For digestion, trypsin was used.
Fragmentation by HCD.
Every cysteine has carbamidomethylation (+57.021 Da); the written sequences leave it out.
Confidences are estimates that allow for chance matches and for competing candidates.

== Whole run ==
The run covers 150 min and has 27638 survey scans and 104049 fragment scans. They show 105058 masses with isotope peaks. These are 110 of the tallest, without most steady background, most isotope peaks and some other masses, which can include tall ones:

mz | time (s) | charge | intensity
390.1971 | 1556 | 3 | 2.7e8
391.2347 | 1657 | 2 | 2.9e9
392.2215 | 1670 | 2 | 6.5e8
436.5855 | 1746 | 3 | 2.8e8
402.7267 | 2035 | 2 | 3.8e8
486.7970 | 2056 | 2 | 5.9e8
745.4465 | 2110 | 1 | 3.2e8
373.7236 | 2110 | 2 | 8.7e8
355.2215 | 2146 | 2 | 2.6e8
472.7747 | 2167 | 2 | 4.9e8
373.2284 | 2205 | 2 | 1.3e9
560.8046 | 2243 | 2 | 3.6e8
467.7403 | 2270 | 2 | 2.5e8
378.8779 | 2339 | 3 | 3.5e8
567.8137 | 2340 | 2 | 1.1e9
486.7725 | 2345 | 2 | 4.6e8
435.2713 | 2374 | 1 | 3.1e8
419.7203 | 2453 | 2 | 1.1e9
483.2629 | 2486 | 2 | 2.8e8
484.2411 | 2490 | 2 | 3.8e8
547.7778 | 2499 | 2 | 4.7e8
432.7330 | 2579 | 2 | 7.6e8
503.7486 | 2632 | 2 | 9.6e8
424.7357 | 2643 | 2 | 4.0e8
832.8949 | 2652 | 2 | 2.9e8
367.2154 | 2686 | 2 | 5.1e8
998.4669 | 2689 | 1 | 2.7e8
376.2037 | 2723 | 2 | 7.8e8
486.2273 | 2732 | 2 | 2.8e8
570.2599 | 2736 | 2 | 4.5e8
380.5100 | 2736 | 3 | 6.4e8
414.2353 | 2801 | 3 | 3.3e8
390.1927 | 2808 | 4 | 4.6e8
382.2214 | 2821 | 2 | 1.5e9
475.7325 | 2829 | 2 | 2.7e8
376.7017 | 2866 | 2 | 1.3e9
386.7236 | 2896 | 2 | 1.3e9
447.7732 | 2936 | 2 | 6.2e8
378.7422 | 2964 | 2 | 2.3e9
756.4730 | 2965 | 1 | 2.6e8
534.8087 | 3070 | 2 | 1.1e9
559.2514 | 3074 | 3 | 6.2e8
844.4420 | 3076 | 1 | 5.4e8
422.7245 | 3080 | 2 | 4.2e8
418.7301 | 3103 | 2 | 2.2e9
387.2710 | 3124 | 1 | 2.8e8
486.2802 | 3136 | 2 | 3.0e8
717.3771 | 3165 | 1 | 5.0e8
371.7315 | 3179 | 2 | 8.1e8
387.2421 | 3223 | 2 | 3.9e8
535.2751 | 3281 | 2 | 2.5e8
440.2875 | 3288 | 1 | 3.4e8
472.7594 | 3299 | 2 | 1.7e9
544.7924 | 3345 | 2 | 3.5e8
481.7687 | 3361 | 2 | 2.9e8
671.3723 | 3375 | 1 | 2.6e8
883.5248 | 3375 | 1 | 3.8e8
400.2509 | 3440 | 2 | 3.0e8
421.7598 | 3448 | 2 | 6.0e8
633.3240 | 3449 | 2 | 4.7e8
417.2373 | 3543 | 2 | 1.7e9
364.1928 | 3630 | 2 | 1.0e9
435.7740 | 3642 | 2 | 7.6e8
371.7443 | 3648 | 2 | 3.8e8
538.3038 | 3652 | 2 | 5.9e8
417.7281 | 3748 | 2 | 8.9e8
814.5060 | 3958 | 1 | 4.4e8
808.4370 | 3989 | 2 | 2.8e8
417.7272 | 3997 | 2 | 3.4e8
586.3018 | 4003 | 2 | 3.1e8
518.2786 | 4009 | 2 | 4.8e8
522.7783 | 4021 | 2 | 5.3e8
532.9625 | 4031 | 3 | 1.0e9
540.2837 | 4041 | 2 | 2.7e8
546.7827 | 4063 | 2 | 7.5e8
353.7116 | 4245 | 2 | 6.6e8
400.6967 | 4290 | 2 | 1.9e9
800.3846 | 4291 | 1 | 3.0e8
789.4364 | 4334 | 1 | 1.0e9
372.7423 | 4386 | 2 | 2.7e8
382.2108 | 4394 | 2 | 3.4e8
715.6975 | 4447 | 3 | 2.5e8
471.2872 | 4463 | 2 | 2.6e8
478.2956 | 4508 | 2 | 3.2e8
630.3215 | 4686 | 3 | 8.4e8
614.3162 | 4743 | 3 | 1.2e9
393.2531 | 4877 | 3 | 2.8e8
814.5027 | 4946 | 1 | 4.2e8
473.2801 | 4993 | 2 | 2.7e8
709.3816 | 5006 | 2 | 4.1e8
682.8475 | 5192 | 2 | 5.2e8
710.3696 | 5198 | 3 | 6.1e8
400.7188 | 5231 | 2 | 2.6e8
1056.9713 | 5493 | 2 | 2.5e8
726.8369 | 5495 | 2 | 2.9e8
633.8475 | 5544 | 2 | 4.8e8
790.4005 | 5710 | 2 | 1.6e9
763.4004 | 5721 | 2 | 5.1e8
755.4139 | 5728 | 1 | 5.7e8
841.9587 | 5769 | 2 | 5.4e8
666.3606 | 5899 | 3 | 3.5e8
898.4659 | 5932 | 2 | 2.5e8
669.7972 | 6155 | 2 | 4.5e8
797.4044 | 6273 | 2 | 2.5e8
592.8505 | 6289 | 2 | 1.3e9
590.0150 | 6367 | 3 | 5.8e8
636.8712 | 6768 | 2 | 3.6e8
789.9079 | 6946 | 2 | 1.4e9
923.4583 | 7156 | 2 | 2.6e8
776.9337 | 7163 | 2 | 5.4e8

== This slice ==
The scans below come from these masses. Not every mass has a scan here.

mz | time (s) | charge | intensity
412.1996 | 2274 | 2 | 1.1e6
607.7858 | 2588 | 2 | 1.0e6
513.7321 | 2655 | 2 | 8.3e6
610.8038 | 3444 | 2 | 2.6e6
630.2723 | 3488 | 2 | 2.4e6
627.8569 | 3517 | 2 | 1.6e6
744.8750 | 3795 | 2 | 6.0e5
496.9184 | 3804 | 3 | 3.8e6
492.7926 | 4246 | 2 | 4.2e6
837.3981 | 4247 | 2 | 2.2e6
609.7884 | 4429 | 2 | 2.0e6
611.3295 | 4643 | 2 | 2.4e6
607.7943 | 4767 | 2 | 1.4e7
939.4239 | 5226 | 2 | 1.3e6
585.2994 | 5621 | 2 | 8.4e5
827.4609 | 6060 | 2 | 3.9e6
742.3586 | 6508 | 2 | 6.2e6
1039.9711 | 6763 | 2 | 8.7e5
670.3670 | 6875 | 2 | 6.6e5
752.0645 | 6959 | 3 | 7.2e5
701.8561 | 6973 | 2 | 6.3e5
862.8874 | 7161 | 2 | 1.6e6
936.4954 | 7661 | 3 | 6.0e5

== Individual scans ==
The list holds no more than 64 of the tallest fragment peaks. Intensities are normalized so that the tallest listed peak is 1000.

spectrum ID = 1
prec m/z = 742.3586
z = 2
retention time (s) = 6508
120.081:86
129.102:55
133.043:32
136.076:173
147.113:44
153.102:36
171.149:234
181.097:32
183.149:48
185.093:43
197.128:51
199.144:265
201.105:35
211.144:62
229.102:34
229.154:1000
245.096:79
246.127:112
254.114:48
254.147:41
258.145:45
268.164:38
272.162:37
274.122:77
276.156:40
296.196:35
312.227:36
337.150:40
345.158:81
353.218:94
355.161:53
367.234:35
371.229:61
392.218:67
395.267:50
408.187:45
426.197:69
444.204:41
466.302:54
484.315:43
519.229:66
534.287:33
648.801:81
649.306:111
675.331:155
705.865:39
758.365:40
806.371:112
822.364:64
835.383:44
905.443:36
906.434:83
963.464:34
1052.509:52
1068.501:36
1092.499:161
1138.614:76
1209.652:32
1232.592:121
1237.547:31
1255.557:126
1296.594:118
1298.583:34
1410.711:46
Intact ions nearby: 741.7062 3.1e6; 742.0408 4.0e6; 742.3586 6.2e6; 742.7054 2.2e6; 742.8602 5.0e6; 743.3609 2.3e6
Likeliest peptide: KEIYDWAGEYPL
P(correct): 99%
What each peak is: [(229.154, "y2"), (136.076, "immonium Y"), (1092.499, "b9"), (1255.557, "b10"), (353.218, "b3-18"), (906.434, "b7"), (392.218, "y3"), (211.144, "y2-18"), (371.229, "b3"), (258.145, "b2"), (963.464, "b8"), (534.287, "b4"), (1237.547, "b10-18")]

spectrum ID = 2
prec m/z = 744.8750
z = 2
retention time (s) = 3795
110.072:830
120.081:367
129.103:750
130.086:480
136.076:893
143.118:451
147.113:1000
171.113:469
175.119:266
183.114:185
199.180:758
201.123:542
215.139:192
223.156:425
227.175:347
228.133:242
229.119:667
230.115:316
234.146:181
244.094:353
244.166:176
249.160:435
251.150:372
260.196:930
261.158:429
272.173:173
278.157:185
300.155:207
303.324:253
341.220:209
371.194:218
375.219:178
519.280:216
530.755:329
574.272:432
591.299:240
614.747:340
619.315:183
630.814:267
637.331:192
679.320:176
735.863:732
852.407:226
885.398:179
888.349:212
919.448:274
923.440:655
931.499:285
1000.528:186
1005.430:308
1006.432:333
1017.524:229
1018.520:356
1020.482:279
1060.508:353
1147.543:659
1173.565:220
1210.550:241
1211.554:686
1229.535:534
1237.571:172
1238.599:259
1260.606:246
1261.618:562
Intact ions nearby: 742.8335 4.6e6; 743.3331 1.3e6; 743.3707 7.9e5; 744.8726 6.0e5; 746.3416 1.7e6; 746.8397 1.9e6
Likeliest peptide: EVISHANFSEDLK
P(correct): 99%
What each peak is: [(147.113, "y1"), (260.196, "y2"), (110.072, "immonium H"), (129.103, "y1-18"), (735.863, "precursor-18(2+)"), (229.119, "b2"), (1147.543, "y10"), (923.440, "y8"), (201.123, "a2"), (1229.535, "b11"), (130.086, "y1-17"), (574.272, "y10(2+)"), (120.081, "immonium F"), (1060.508, "y9"), (530.755, "y9(2+)"), (630.814, "y11(2+)"), (1260.606, "y11"), (591.299, "y5"), (852.407, "y7"), (637.331, "b6"), (619.315, "b6-18"), (375.219, "y3")]

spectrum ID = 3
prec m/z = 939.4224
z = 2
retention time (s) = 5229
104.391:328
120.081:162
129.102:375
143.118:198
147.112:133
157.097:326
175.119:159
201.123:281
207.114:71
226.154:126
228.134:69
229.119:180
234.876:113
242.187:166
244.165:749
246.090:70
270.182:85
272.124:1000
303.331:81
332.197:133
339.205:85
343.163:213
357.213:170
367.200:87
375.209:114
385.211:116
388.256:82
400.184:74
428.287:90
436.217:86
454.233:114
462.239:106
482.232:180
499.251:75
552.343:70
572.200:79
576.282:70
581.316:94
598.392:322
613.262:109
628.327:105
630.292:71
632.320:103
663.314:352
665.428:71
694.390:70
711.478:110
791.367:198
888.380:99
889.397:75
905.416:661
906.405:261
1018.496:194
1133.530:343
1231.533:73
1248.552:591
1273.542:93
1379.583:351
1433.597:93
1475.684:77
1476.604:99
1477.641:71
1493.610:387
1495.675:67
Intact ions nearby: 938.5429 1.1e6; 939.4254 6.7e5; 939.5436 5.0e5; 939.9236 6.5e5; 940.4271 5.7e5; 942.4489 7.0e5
Likeliest peptide: GVDLNMDDINQSNSMPK
P(correct): 99%
What each peak is: [(272.124, "b3"), (244.165, "y2"), (905.416, "y8"), (1248.552, "y11"), (129.102, "a2"), (663.314, "y6"), (1379.583, "y12"), (1133.530, "y10"), (157.097, "b2"), (201.123, "int. DL-28"), (343.163, "int. DLN"), (791.367, "y7"), (1018.496, "y9"), (229.119, "int. DL"), (482.232, "b5-17"), (357.213, "a4"), (147.112, "y1"), (226.154, "y2-18"), (385.211, "b4"), (375.209, "y3"), (613.262, "b6-17"), (462.239, "y4"), (888.380, "y8-17"), (1476.604, "y13-17"), (367.200, "b4-18"), (499.251, "b5"), (1231.533, "y11-17"), (630.292, "b6"), (576.282, "y5"), (246.090, "int. NM"), (228.134, "int. LN")]

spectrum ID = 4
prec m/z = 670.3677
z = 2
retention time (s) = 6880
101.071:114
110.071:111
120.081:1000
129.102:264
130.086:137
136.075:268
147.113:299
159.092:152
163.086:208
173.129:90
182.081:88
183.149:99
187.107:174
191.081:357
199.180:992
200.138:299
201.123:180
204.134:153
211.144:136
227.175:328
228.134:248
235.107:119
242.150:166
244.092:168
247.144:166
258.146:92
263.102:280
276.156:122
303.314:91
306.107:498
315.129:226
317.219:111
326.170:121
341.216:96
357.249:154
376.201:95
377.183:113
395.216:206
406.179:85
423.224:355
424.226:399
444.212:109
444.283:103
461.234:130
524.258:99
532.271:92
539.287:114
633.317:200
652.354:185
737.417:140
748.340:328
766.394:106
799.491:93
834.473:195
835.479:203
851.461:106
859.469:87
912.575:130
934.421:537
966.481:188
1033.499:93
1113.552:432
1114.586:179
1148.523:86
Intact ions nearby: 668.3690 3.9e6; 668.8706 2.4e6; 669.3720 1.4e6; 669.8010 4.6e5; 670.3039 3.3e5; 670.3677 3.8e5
Likeliest peptide: LIFDNFTTALGK
P(correct): 99%
What each peak is: [(120.081, "immonium F"), (199.180, "a2"), (1113.552, "y10"), (227.175, "b2"), (147.113, "y1"), (129.102, "y1-18"), (966.481, "y9"), (187.107, "y2-17"), (242.150, "int. ALG"), (204.134, "y2"), (737.417, "y7"), (130.086, "y1-17"), (317.219, "y3"), (851.461, "y8")]

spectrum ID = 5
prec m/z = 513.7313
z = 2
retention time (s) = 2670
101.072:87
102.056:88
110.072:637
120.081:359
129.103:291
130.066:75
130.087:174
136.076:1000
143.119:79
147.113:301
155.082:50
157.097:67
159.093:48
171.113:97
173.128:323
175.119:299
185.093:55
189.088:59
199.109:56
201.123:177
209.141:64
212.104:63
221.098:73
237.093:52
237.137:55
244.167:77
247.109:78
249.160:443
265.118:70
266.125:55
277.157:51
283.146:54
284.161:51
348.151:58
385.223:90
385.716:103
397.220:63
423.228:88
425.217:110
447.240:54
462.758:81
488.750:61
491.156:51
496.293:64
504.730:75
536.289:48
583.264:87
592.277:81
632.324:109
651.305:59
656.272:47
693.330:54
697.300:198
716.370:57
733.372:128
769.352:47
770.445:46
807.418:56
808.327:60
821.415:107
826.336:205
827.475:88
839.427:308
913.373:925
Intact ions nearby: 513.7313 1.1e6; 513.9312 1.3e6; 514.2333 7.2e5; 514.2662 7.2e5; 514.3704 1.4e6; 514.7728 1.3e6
Likeliest peptide: ISENCFEK
P(correct): 99%
What each peak is: [(913.373, "y7"), (120.081, "immonium F"), (173.128, "a2"), (147.113, "y1"), (129.103, "y1-18"), (826.336, "y6"), (697.300, "y5"), (201.123, "b2"), (130.087, "y1-17"), (423.228, "y3"), (102.056, "immonium E"), (583.264, "y4"), (504.730, "precursor-18(2+)"), (808.327, "y6-18"), (491.156, "int. SENC")]

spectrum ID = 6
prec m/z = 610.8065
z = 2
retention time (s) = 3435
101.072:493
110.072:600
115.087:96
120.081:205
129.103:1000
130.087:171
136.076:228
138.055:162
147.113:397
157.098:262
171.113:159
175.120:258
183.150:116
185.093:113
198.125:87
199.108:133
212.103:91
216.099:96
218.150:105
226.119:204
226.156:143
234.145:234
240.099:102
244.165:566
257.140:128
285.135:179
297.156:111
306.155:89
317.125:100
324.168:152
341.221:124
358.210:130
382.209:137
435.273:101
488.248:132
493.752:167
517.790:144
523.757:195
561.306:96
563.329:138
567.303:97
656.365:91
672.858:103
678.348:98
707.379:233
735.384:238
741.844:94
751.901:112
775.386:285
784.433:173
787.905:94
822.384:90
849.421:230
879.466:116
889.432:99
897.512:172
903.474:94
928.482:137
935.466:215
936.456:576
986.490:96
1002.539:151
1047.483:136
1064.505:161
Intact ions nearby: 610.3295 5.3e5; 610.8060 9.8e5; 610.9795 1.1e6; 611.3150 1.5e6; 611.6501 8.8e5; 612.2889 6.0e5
Likeliest peptide: GVQSNGDQFLR
P(correct): 99%
What each peak is: [(129.103, "a2"), (936.456, "y8"), (101.072, "immonium Q"), (157.098, "b2"), (175.120, "y1"), (735.384, "y6"), (849.421, "y7"), (120.081, "immonium F"), (523.757, "y9-18(2+)"), (1064.505, "y9"), (563.329, "y4"), (1047.483, "y9-17"), (435.273, "y3"), (678.348, "y5")]

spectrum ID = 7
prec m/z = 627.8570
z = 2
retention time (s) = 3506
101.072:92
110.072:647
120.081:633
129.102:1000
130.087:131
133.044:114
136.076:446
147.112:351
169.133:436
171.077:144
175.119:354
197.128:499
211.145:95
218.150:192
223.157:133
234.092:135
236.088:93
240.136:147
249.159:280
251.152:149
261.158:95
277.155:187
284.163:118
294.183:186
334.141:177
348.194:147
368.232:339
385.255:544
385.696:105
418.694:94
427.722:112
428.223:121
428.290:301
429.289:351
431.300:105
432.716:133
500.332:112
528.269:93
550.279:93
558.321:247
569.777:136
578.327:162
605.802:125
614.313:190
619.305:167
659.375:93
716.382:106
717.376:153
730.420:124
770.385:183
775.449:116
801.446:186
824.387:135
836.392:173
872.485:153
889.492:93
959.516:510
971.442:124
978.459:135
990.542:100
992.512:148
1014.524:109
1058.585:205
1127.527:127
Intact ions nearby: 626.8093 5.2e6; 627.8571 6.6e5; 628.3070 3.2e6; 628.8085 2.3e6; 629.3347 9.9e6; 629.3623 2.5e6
Likeliest peptide: VPVSAAATPSLNK
P(correct): 99%
What each peak is: [(129.102, "y1-18"), (959.516, "y10"), (197.128, "b2"), (169.133, "a2"), (147.112, "y1"), (558.321, "y5"), (1058.585, "y11"), (801.446, "y8"), (578.327, "y12(2+)"), (872.485, "y9"), (130.087, "y1-17"), (730.420, "y7"), (284.163, "int. PVS"), (261.158, "y2"), (659.375, "y6")]

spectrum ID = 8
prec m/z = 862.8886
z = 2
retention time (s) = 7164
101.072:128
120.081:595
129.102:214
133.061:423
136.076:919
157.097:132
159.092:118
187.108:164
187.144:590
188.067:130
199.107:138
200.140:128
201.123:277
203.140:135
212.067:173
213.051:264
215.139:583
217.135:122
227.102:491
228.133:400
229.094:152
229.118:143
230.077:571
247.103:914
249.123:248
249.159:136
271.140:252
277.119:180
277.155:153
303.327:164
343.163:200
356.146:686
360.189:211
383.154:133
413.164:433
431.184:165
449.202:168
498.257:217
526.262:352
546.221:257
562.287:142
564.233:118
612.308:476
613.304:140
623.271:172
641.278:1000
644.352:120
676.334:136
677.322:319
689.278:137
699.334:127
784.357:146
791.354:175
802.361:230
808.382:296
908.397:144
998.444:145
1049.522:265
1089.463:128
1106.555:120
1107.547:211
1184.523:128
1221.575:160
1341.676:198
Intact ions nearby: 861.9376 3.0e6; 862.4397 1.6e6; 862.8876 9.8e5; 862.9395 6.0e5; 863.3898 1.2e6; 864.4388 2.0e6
Likeliest peptide: EFPEEGIDPSTYLNN
P(correct): 99%
What each peak is: [(641.278, "int. PEEGID"), (136.076, "immonium Y"), (247.103, "y2"), (356.146, "int. PEE"), (120.081, "immonium F"), (230.077, "y2-17"), (413.164, "int. PEEG"), (133.061, "y1"), (808.382, "y7"), (249.123, "a2"), (802.361, "b7"), (360.189, "y3"), (343.163, "y3-17"), (277.119, "b2"), (791.354, "y7-17"), (449.202, "int. PSTY"), (229.094, "y2-18"), (784.357, "b7-18"), (562.287, "int. PSTYL"), (689.278, "b6"), (676.334, "int. PSTYLN")]

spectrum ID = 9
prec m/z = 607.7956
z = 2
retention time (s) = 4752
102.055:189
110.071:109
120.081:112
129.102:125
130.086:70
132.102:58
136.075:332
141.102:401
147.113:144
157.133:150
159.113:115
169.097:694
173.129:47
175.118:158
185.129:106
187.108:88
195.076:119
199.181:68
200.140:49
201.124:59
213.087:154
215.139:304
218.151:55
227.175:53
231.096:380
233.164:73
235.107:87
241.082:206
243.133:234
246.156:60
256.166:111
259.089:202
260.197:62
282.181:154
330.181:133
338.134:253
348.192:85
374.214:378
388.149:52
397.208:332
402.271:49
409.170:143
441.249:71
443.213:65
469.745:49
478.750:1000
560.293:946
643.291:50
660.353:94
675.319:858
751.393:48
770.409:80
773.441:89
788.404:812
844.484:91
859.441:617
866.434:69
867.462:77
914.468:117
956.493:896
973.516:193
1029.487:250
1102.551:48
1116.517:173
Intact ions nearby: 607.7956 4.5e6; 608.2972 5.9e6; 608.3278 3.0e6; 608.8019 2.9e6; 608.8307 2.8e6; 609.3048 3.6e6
Likeliest peptide: EEPALDWGAAR
P(correct): 99%
What each peak is: [(478.750, "y9(2+)"), (560.293, "y5"), (956.493, "y9"), (675.319, "y6"), (788.404, "y7"), (169.097, "int. PA"), (859.441, "y8"), (141.102, "int. PA-28"), (231.096, "a2"), (374.214, "y4"), (397.208, "int. PALD"), (338.134, "b3-18"), (241.082, "b2-18"), (259.089, "b2"), (102.055, "a1"), (175.118, "y1"), (282.181, "int. PAL"), (157.133, "int. AL-28"), (409.170, "b4-18"), (185.129, "int. AL"), (246.156, "y2"), (469.745, "y9-18(2+)")]
Another precursor seems to contribute: LEEALEEAIAK (2+), giving y1 147.113, y2 218.151, b2 243.133, y4 402.271, b4 443.213, y6 660.353, y7 773.441, y9 973.516

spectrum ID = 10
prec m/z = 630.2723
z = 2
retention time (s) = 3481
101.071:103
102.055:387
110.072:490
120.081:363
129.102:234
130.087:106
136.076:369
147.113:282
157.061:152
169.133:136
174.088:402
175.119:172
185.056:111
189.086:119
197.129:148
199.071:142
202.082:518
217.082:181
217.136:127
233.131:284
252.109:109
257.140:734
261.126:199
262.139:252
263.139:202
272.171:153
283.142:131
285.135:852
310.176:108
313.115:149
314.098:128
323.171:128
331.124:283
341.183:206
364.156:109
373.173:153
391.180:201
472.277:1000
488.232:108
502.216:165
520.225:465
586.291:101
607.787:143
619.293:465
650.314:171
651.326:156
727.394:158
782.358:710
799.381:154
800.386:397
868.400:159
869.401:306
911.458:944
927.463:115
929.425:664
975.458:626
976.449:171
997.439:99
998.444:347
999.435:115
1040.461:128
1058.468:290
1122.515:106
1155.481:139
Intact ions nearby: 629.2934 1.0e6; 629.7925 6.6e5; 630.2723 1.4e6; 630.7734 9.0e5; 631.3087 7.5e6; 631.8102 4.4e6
Likeliest peptide: NSEFYVEEDK
P(correct): 99%
What each peak is: [(782.358, "y6"), (929.425, "y7"), (202.082, "b2"), (619.293, "y5"), (520.225, "y4"), (174.088, "a2"), (102.055, "immonium E"), (136.076, "immonium Y"), (120.081, "immonium F"), (1058.468, "y8"), (331.124, "b3"), (147.113, "y1"), (262.139, "y2"), (129.102, "y1-18"), (391.180, "y3"), (502.216, "y4-18"), (373.173, "y3-18"), (313.115, "b3-18"), (314.098, "b3-17"), (1040.461, "y8-18"), (185.056, "b2-17"), (130.087, "y1-17")]

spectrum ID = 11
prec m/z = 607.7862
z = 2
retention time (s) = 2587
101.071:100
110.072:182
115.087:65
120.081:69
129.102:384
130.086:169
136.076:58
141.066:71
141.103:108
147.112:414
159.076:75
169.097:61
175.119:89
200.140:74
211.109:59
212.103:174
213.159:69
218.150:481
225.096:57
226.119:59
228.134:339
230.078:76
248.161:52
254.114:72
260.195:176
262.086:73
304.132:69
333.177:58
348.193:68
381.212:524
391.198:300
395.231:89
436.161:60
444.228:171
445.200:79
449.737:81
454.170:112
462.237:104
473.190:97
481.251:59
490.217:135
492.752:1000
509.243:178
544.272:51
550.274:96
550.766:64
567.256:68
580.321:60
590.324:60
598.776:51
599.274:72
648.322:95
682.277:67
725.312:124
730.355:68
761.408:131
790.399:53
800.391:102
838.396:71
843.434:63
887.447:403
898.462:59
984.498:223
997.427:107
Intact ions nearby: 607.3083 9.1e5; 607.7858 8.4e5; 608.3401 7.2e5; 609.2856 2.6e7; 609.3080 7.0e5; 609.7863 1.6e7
Likeliest peptide: N[+0.9840]NSHLDSIDAK
P(correct): 55%
Other candidates: NN[+0.9840]SHLDSIDAK (40%)
The site of the modification is ambiguous.
What each peak is (best match): [(381.212, "y7(2+)"), (218.150, "y2"), (147.112, "y1"), (129.102, "y1-18"), (110.072, "immonium H"), (130.086, "y1-17"), (490.217, "b9-18(2+)"), (761.408, "y7"), (454.170, "b4"), (997.427, "b9"), (550.274, "y10(2+)"), (648.322, "y6"), (449.737, "y8(2+)"), (230.078, "b2"), (200.140, "y2-18"), (599.274, "precursor-17(2+)"), (567.256, "b5"), (682.277, "b6"), (436.161, "b4-18"), (898.462, "y8"), (333.177, "y3"), (598.776, "precursor-18(2+)")]

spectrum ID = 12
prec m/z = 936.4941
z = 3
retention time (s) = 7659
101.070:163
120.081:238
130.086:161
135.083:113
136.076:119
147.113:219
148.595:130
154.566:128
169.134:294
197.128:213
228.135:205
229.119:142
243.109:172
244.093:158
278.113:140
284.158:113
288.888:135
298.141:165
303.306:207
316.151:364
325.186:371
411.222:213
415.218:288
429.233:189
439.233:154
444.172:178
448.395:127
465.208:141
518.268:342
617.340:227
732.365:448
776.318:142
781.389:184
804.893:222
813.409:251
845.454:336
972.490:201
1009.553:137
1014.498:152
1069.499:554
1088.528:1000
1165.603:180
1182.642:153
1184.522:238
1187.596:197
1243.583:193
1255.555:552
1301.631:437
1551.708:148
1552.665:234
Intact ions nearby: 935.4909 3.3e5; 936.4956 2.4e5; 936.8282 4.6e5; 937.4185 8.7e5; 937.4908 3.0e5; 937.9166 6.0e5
Likeliest peptide: IDSLVANAGVLEPVQNVNEIDVNAWK
P(correct): 90%
What each peak is: [(1088.528, "y9"), (732.365, "y6"), (1301.631, "y11"), (325.186, "int. PVQ"), (316.151, "b3"), (518.268, "y4"), (845.454, "y7"), (169.134, "int. PV-28"), (415.218, "int. DSLV"), (813.409, "y14(2+)"), (617.340, "y5"), (804.893, "y14-17(2+)"), (147.113, "y1"), (411.222, "b4-18"), (197.128, "int. PV"), (228.135, "int. VQ"), (1187.596, "y10"), (429.233, "b4"), (1165.603, "b12-17"), (243.109, "int. QN"), (298.141, "b3-18"), (101.070, "immonium Q"), (130.086, "y1-17"), (244.093, "int. NE"), (1182.642, "b12"), (229.119, "b2")]

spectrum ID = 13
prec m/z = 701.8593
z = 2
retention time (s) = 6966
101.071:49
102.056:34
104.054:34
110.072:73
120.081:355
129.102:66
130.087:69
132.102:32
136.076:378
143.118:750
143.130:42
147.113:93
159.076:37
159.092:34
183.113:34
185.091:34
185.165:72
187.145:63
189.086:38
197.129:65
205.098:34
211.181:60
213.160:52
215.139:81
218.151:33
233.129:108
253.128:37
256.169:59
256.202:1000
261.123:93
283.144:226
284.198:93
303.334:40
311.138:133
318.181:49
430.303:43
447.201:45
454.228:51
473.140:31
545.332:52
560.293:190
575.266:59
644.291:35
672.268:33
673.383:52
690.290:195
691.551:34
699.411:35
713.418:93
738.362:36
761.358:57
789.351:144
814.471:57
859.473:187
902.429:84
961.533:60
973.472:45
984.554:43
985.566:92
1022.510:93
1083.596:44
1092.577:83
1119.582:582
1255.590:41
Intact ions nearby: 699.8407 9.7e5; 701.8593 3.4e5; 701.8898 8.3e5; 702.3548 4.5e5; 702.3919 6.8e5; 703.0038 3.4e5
Likeliest peptide: FYMFTPENLIK
P(correct): 80%
What each peak is: [(136.076, "immonium Y"), (120.081, "immonium F"), (283.144, "a2"), (690.290, "b5"), (311.138, "b2"), (713.418, "y6"), (147.113, "y1"), (1092.577, "y9"), (130.087, "y1-17"), (129.102, "y1-18"), (961.533, "y8"), (814.471, "y7"), (454.228, "int. PENL"), (104.054, "immonium M"), (102.056, "immonium E")]

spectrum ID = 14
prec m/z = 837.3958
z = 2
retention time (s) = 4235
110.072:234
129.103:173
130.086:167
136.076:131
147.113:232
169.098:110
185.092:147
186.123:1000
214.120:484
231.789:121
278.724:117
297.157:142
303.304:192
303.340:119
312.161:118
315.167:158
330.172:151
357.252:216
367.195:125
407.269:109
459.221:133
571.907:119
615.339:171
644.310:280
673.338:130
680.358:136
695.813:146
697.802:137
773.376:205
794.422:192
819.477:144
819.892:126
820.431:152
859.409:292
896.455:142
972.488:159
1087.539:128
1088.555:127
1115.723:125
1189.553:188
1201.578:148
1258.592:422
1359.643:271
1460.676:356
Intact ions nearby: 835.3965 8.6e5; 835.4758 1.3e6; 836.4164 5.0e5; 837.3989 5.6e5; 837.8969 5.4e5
Likeliest peptide: NVTTGNDLEDEEPLK
P(correct): 99%
What each peak is: [(186.123, "a2"), (214.120, "b2"), (1258.592, "y11"), (1460.676, "y13"), (859.409, "y7"), (1359.643, "y12"), (147.113, "y1"), (357.252, "y3"), (129.103, "y1-18"), (615.339, "y5"), (130.086, "y1-17"), (972.488, "y8"), (315.167, "b3"), (1201.578, "y10"), (297.157, "b3-18"), (1087.539, "y9")]

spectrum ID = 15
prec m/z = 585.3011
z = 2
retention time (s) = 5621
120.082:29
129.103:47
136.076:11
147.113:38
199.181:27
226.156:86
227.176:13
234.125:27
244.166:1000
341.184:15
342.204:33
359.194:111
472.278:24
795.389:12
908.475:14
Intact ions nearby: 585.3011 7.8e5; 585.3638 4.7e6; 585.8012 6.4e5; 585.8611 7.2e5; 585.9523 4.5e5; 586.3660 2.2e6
Likeliest peptide: VFTEYGIDPK selected as M+1
P(correct): 90%
What each peak is: [(244.166, "y2"), (359.194, "y3"), (226.156, "y2-18"), (129.103, "y1-18"), (147.113, "y1"), (120.082, "immonium F"), (472.278, "y4"), (341.184, "y3-18"), (136.076, "immonium Y")]

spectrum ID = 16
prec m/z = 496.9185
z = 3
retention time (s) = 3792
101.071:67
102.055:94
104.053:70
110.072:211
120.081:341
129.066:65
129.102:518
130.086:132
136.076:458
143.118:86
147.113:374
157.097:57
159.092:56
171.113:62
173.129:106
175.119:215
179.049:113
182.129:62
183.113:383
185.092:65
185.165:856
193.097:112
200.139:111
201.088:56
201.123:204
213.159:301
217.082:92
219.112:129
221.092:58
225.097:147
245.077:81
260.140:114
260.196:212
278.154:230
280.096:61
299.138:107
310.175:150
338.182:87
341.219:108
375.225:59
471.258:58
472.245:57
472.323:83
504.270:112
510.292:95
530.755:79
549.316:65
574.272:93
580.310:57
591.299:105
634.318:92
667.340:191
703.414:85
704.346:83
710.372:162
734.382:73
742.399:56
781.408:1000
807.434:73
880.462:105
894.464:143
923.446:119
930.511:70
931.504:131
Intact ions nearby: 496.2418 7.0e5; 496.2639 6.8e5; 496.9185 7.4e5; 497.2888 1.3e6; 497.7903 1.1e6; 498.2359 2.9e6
Same neutral mass as scan 2, in a different charge state and at about the same time. Recurring here: that scan's y1, y2, y3, y5, y8, y9(2+) and y10(2+).
Likeliest peptide: EVISHANFSEDLK
P(correct): 99%
What each peak is: [(129.102, "y1-18"), (147.113, "y1"), (120.081, "immonium F"), (260.196, "y2"), (110.072, "immonium H"), (201.123, "a2"), (130.086, "y1-17"), (923.446, "y8"), (504.270, "y4"), (591.299, "y5"), (102.055, "a1"), (574.272, "y10(2+)"), (338.182, "int. ISH"), (530.755, "y9(2+)"), (375.225, "y3")]

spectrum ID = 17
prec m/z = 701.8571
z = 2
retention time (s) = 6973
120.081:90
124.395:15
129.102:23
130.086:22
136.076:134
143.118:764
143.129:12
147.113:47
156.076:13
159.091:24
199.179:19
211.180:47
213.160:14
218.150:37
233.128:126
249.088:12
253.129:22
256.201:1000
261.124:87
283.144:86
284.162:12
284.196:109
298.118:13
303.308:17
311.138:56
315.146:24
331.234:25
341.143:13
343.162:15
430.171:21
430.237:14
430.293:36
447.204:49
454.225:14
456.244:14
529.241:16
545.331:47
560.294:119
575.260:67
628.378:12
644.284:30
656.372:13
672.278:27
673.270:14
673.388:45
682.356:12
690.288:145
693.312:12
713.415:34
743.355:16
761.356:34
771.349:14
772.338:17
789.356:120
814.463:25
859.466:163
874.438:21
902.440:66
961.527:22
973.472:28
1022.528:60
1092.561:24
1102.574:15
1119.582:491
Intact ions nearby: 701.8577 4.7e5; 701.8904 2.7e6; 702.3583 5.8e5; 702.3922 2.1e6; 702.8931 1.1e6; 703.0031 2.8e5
Likeliest peptide: FYMFTPENLIK
P(correct): 80%
What each peak is: [(690.288, "b5"), (136.076, "immonium Y"), (120.081, "immonium F"), (283.144, "a2"), (311.138, "b2"), (147.113, "y1"), (713.415, "y6"), (672.278, "b5-18"), (814.463, "y7"), (1092.561, "y9"), (129.102, "y1-18"), (130.086, "y1-17"), (961.527, "y8")]

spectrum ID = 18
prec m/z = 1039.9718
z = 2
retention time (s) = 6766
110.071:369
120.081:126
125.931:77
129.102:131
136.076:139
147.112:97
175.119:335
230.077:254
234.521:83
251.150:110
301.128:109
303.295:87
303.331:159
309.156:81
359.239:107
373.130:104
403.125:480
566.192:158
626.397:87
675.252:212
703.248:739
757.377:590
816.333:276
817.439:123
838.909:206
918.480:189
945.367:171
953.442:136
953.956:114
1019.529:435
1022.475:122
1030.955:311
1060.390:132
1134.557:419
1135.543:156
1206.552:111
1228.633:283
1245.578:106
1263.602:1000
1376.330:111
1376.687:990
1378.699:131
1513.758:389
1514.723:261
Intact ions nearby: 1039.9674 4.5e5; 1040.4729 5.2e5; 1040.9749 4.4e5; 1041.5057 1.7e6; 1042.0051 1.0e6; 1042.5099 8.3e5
Likeliest peptide: [+42.0106]-MNDYHLEDTTSELEALR
P(correct): 99%
What each peak is: [(1263.602, "y11"), (1376.687, "y12"), (703.248, "b5"), (757.377, "y13(2+)"), (403.125, "b3"), (1019.529, "y9"), (1134.557, "y10"), (1513.758, "y13"), (110.071, "immonium H"), (175.119, "y1"), (1030.955, "precursor-18(2+)"), (816.333, "b6"), (230.077, "int. ND"), (675.252, "a5"), (838.909, "y14(2+)"), (918.480, "y8"), (945.367, "b7"), (566.192, "b4"), (136.076, "immonium Y"), (953.442, "y16(2+)"), (1060.390, "b8"), (817.439, "y7"), (251.150, "int. HL"), (301.128, "int. YH"), (359.239, "y3"), (1245.578, "y11-18")]

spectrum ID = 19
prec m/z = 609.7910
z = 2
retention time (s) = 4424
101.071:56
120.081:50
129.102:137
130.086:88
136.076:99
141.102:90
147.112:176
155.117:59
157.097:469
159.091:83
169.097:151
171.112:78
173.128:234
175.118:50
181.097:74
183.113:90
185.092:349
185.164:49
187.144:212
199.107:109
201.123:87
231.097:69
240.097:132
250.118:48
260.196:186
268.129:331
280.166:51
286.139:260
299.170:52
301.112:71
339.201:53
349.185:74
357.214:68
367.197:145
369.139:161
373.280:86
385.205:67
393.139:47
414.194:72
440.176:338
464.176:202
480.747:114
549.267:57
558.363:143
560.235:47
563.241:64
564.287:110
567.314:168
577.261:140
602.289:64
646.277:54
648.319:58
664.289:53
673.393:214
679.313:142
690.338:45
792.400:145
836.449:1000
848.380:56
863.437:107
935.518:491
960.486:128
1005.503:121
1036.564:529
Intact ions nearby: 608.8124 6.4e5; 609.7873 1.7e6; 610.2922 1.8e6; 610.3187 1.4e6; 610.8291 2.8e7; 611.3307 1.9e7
Likeliest peptide: EEPALDW[+3.9949]GAAR
P(correct): 35%
What each peak is: [(792.400, "y7"), (679.313, "y6"), (960.486, "y9"), (480.747, "y9(2+)"), (564.287, "y5"), (863.437, "y8"), (159.091, "immonium W"), (231.097, "a2"), (175.118, "y1")]

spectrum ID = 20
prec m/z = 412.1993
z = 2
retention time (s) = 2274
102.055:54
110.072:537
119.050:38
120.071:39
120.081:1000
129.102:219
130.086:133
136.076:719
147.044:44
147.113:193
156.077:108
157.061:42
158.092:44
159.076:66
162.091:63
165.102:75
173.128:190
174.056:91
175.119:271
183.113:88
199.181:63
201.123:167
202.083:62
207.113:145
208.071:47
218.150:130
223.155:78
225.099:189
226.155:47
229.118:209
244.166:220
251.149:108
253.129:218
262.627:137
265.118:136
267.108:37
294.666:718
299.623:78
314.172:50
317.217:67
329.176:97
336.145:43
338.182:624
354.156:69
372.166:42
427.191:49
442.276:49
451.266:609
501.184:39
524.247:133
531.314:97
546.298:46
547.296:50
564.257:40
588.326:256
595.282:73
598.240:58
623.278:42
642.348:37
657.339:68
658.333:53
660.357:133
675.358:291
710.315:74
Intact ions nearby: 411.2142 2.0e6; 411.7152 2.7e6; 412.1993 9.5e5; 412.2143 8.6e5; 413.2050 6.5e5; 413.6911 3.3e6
Likeliest peptide: LDAPSSPH
P(correct): 90%
What each peak is: [(110.072, "immonium H"), (253.129, "y2"), (229.118, "b2"), (201.123, "a2"), (262.627, "y5(2+)"), (524.247, "y5"), (156.077, "y1"), (710.315, "y7"), (595.282, "y6"), (427.191, "y4")]

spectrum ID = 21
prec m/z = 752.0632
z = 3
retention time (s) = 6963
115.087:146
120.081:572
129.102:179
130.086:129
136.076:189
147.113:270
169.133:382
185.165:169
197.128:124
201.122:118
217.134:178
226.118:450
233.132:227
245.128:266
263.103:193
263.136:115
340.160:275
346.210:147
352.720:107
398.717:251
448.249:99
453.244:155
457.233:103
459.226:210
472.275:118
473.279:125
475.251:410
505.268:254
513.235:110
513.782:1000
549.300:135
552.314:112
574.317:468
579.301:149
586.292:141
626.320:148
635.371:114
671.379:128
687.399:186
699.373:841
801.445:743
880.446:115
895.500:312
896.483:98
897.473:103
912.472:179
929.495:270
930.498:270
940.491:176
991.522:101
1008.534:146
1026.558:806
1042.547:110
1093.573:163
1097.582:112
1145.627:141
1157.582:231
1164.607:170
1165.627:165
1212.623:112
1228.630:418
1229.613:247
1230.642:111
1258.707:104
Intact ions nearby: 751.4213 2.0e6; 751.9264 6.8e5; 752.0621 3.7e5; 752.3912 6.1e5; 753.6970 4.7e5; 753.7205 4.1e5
Likeliest peptide: unassigned

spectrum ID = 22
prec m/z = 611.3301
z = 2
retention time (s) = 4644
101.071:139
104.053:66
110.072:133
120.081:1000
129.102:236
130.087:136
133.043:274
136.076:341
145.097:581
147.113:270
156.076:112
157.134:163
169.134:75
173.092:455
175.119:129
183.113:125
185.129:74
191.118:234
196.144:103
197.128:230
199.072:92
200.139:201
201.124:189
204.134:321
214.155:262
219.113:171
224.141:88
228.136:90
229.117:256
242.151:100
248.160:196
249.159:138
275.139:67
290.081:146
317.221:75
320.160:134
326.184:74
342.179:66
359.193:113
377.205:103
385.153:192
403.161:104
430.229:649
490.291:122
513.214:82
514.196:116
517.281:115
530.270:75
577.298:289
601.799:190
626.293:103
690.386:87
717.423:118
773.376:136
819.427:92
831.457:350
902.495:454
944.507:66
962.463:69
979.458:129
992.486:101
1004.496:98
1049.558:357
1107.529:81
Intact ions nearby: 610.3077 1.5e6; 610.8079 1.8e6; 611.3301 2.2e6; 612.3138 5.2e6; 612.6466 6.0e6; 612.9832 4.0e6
Likeliest peptide: TAFANNLLETK
P(correct): 99%
What each peak is: [(120.081, "immonium F"), (145.097, "a2"), (173.092, "b2"), (902.495, "y8"), (1049.558, "y9"), (831.457, "y7"), (147.113, "y1"), (129.102, "y1-18"), (248.160, "y2"), (130.087, "y1-17"), (320.160, "b3"), (490.291, "y4"), (359.193, "y3-18"), (377.205, "y3"), (342.179, "int. NNL")]

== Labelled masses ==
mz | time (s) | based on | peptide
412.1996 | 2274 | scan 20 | LDAPSSPH
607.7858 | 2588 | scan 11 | N[+0.9840]NSHLDSIDAK (site uncertain)
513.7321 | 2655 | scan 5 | ISENCFEK
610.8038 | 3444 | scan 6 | GVQSNGDQFLR
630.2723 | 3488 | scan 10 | NSEFYVEEDK
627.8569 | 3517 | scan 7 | VPVSAAATPSLNK
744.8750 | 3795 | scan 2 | EVISHANFSEDLK
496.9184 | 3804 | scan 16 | EVISHANFSEDLK
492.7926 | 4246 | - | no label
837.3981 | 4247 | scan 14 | NVTTGNDLEDEEPLK
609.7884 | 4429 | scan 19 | EEPALDW[+3.9949]GAAR (only a guess)
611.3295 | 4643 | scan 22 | TAFANNLLETK
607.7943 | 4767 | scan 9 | EEPALDWGAAR
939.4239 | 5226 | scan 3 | GVDLNMDDINQSNSMPK
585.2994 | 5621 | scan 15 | VFTEYGIDPK selected as M+1
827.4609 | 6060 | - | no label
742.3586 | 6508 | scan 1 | KEIYDWAGEYPL
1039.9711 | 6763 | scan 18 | [+42.0106]-MNDYHLEDTTSELEALR
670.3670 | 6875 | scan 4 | LIFDNFTTALGK
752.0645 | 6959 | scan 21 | no label
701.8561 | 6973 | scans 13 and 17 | FYMFTPENLIK (uncertain)
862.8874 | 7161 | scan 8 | EFPEEGIDPSTYLNN
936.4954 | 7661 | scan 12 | IDSLVANAGVLEPVQNVNEIDVNAWK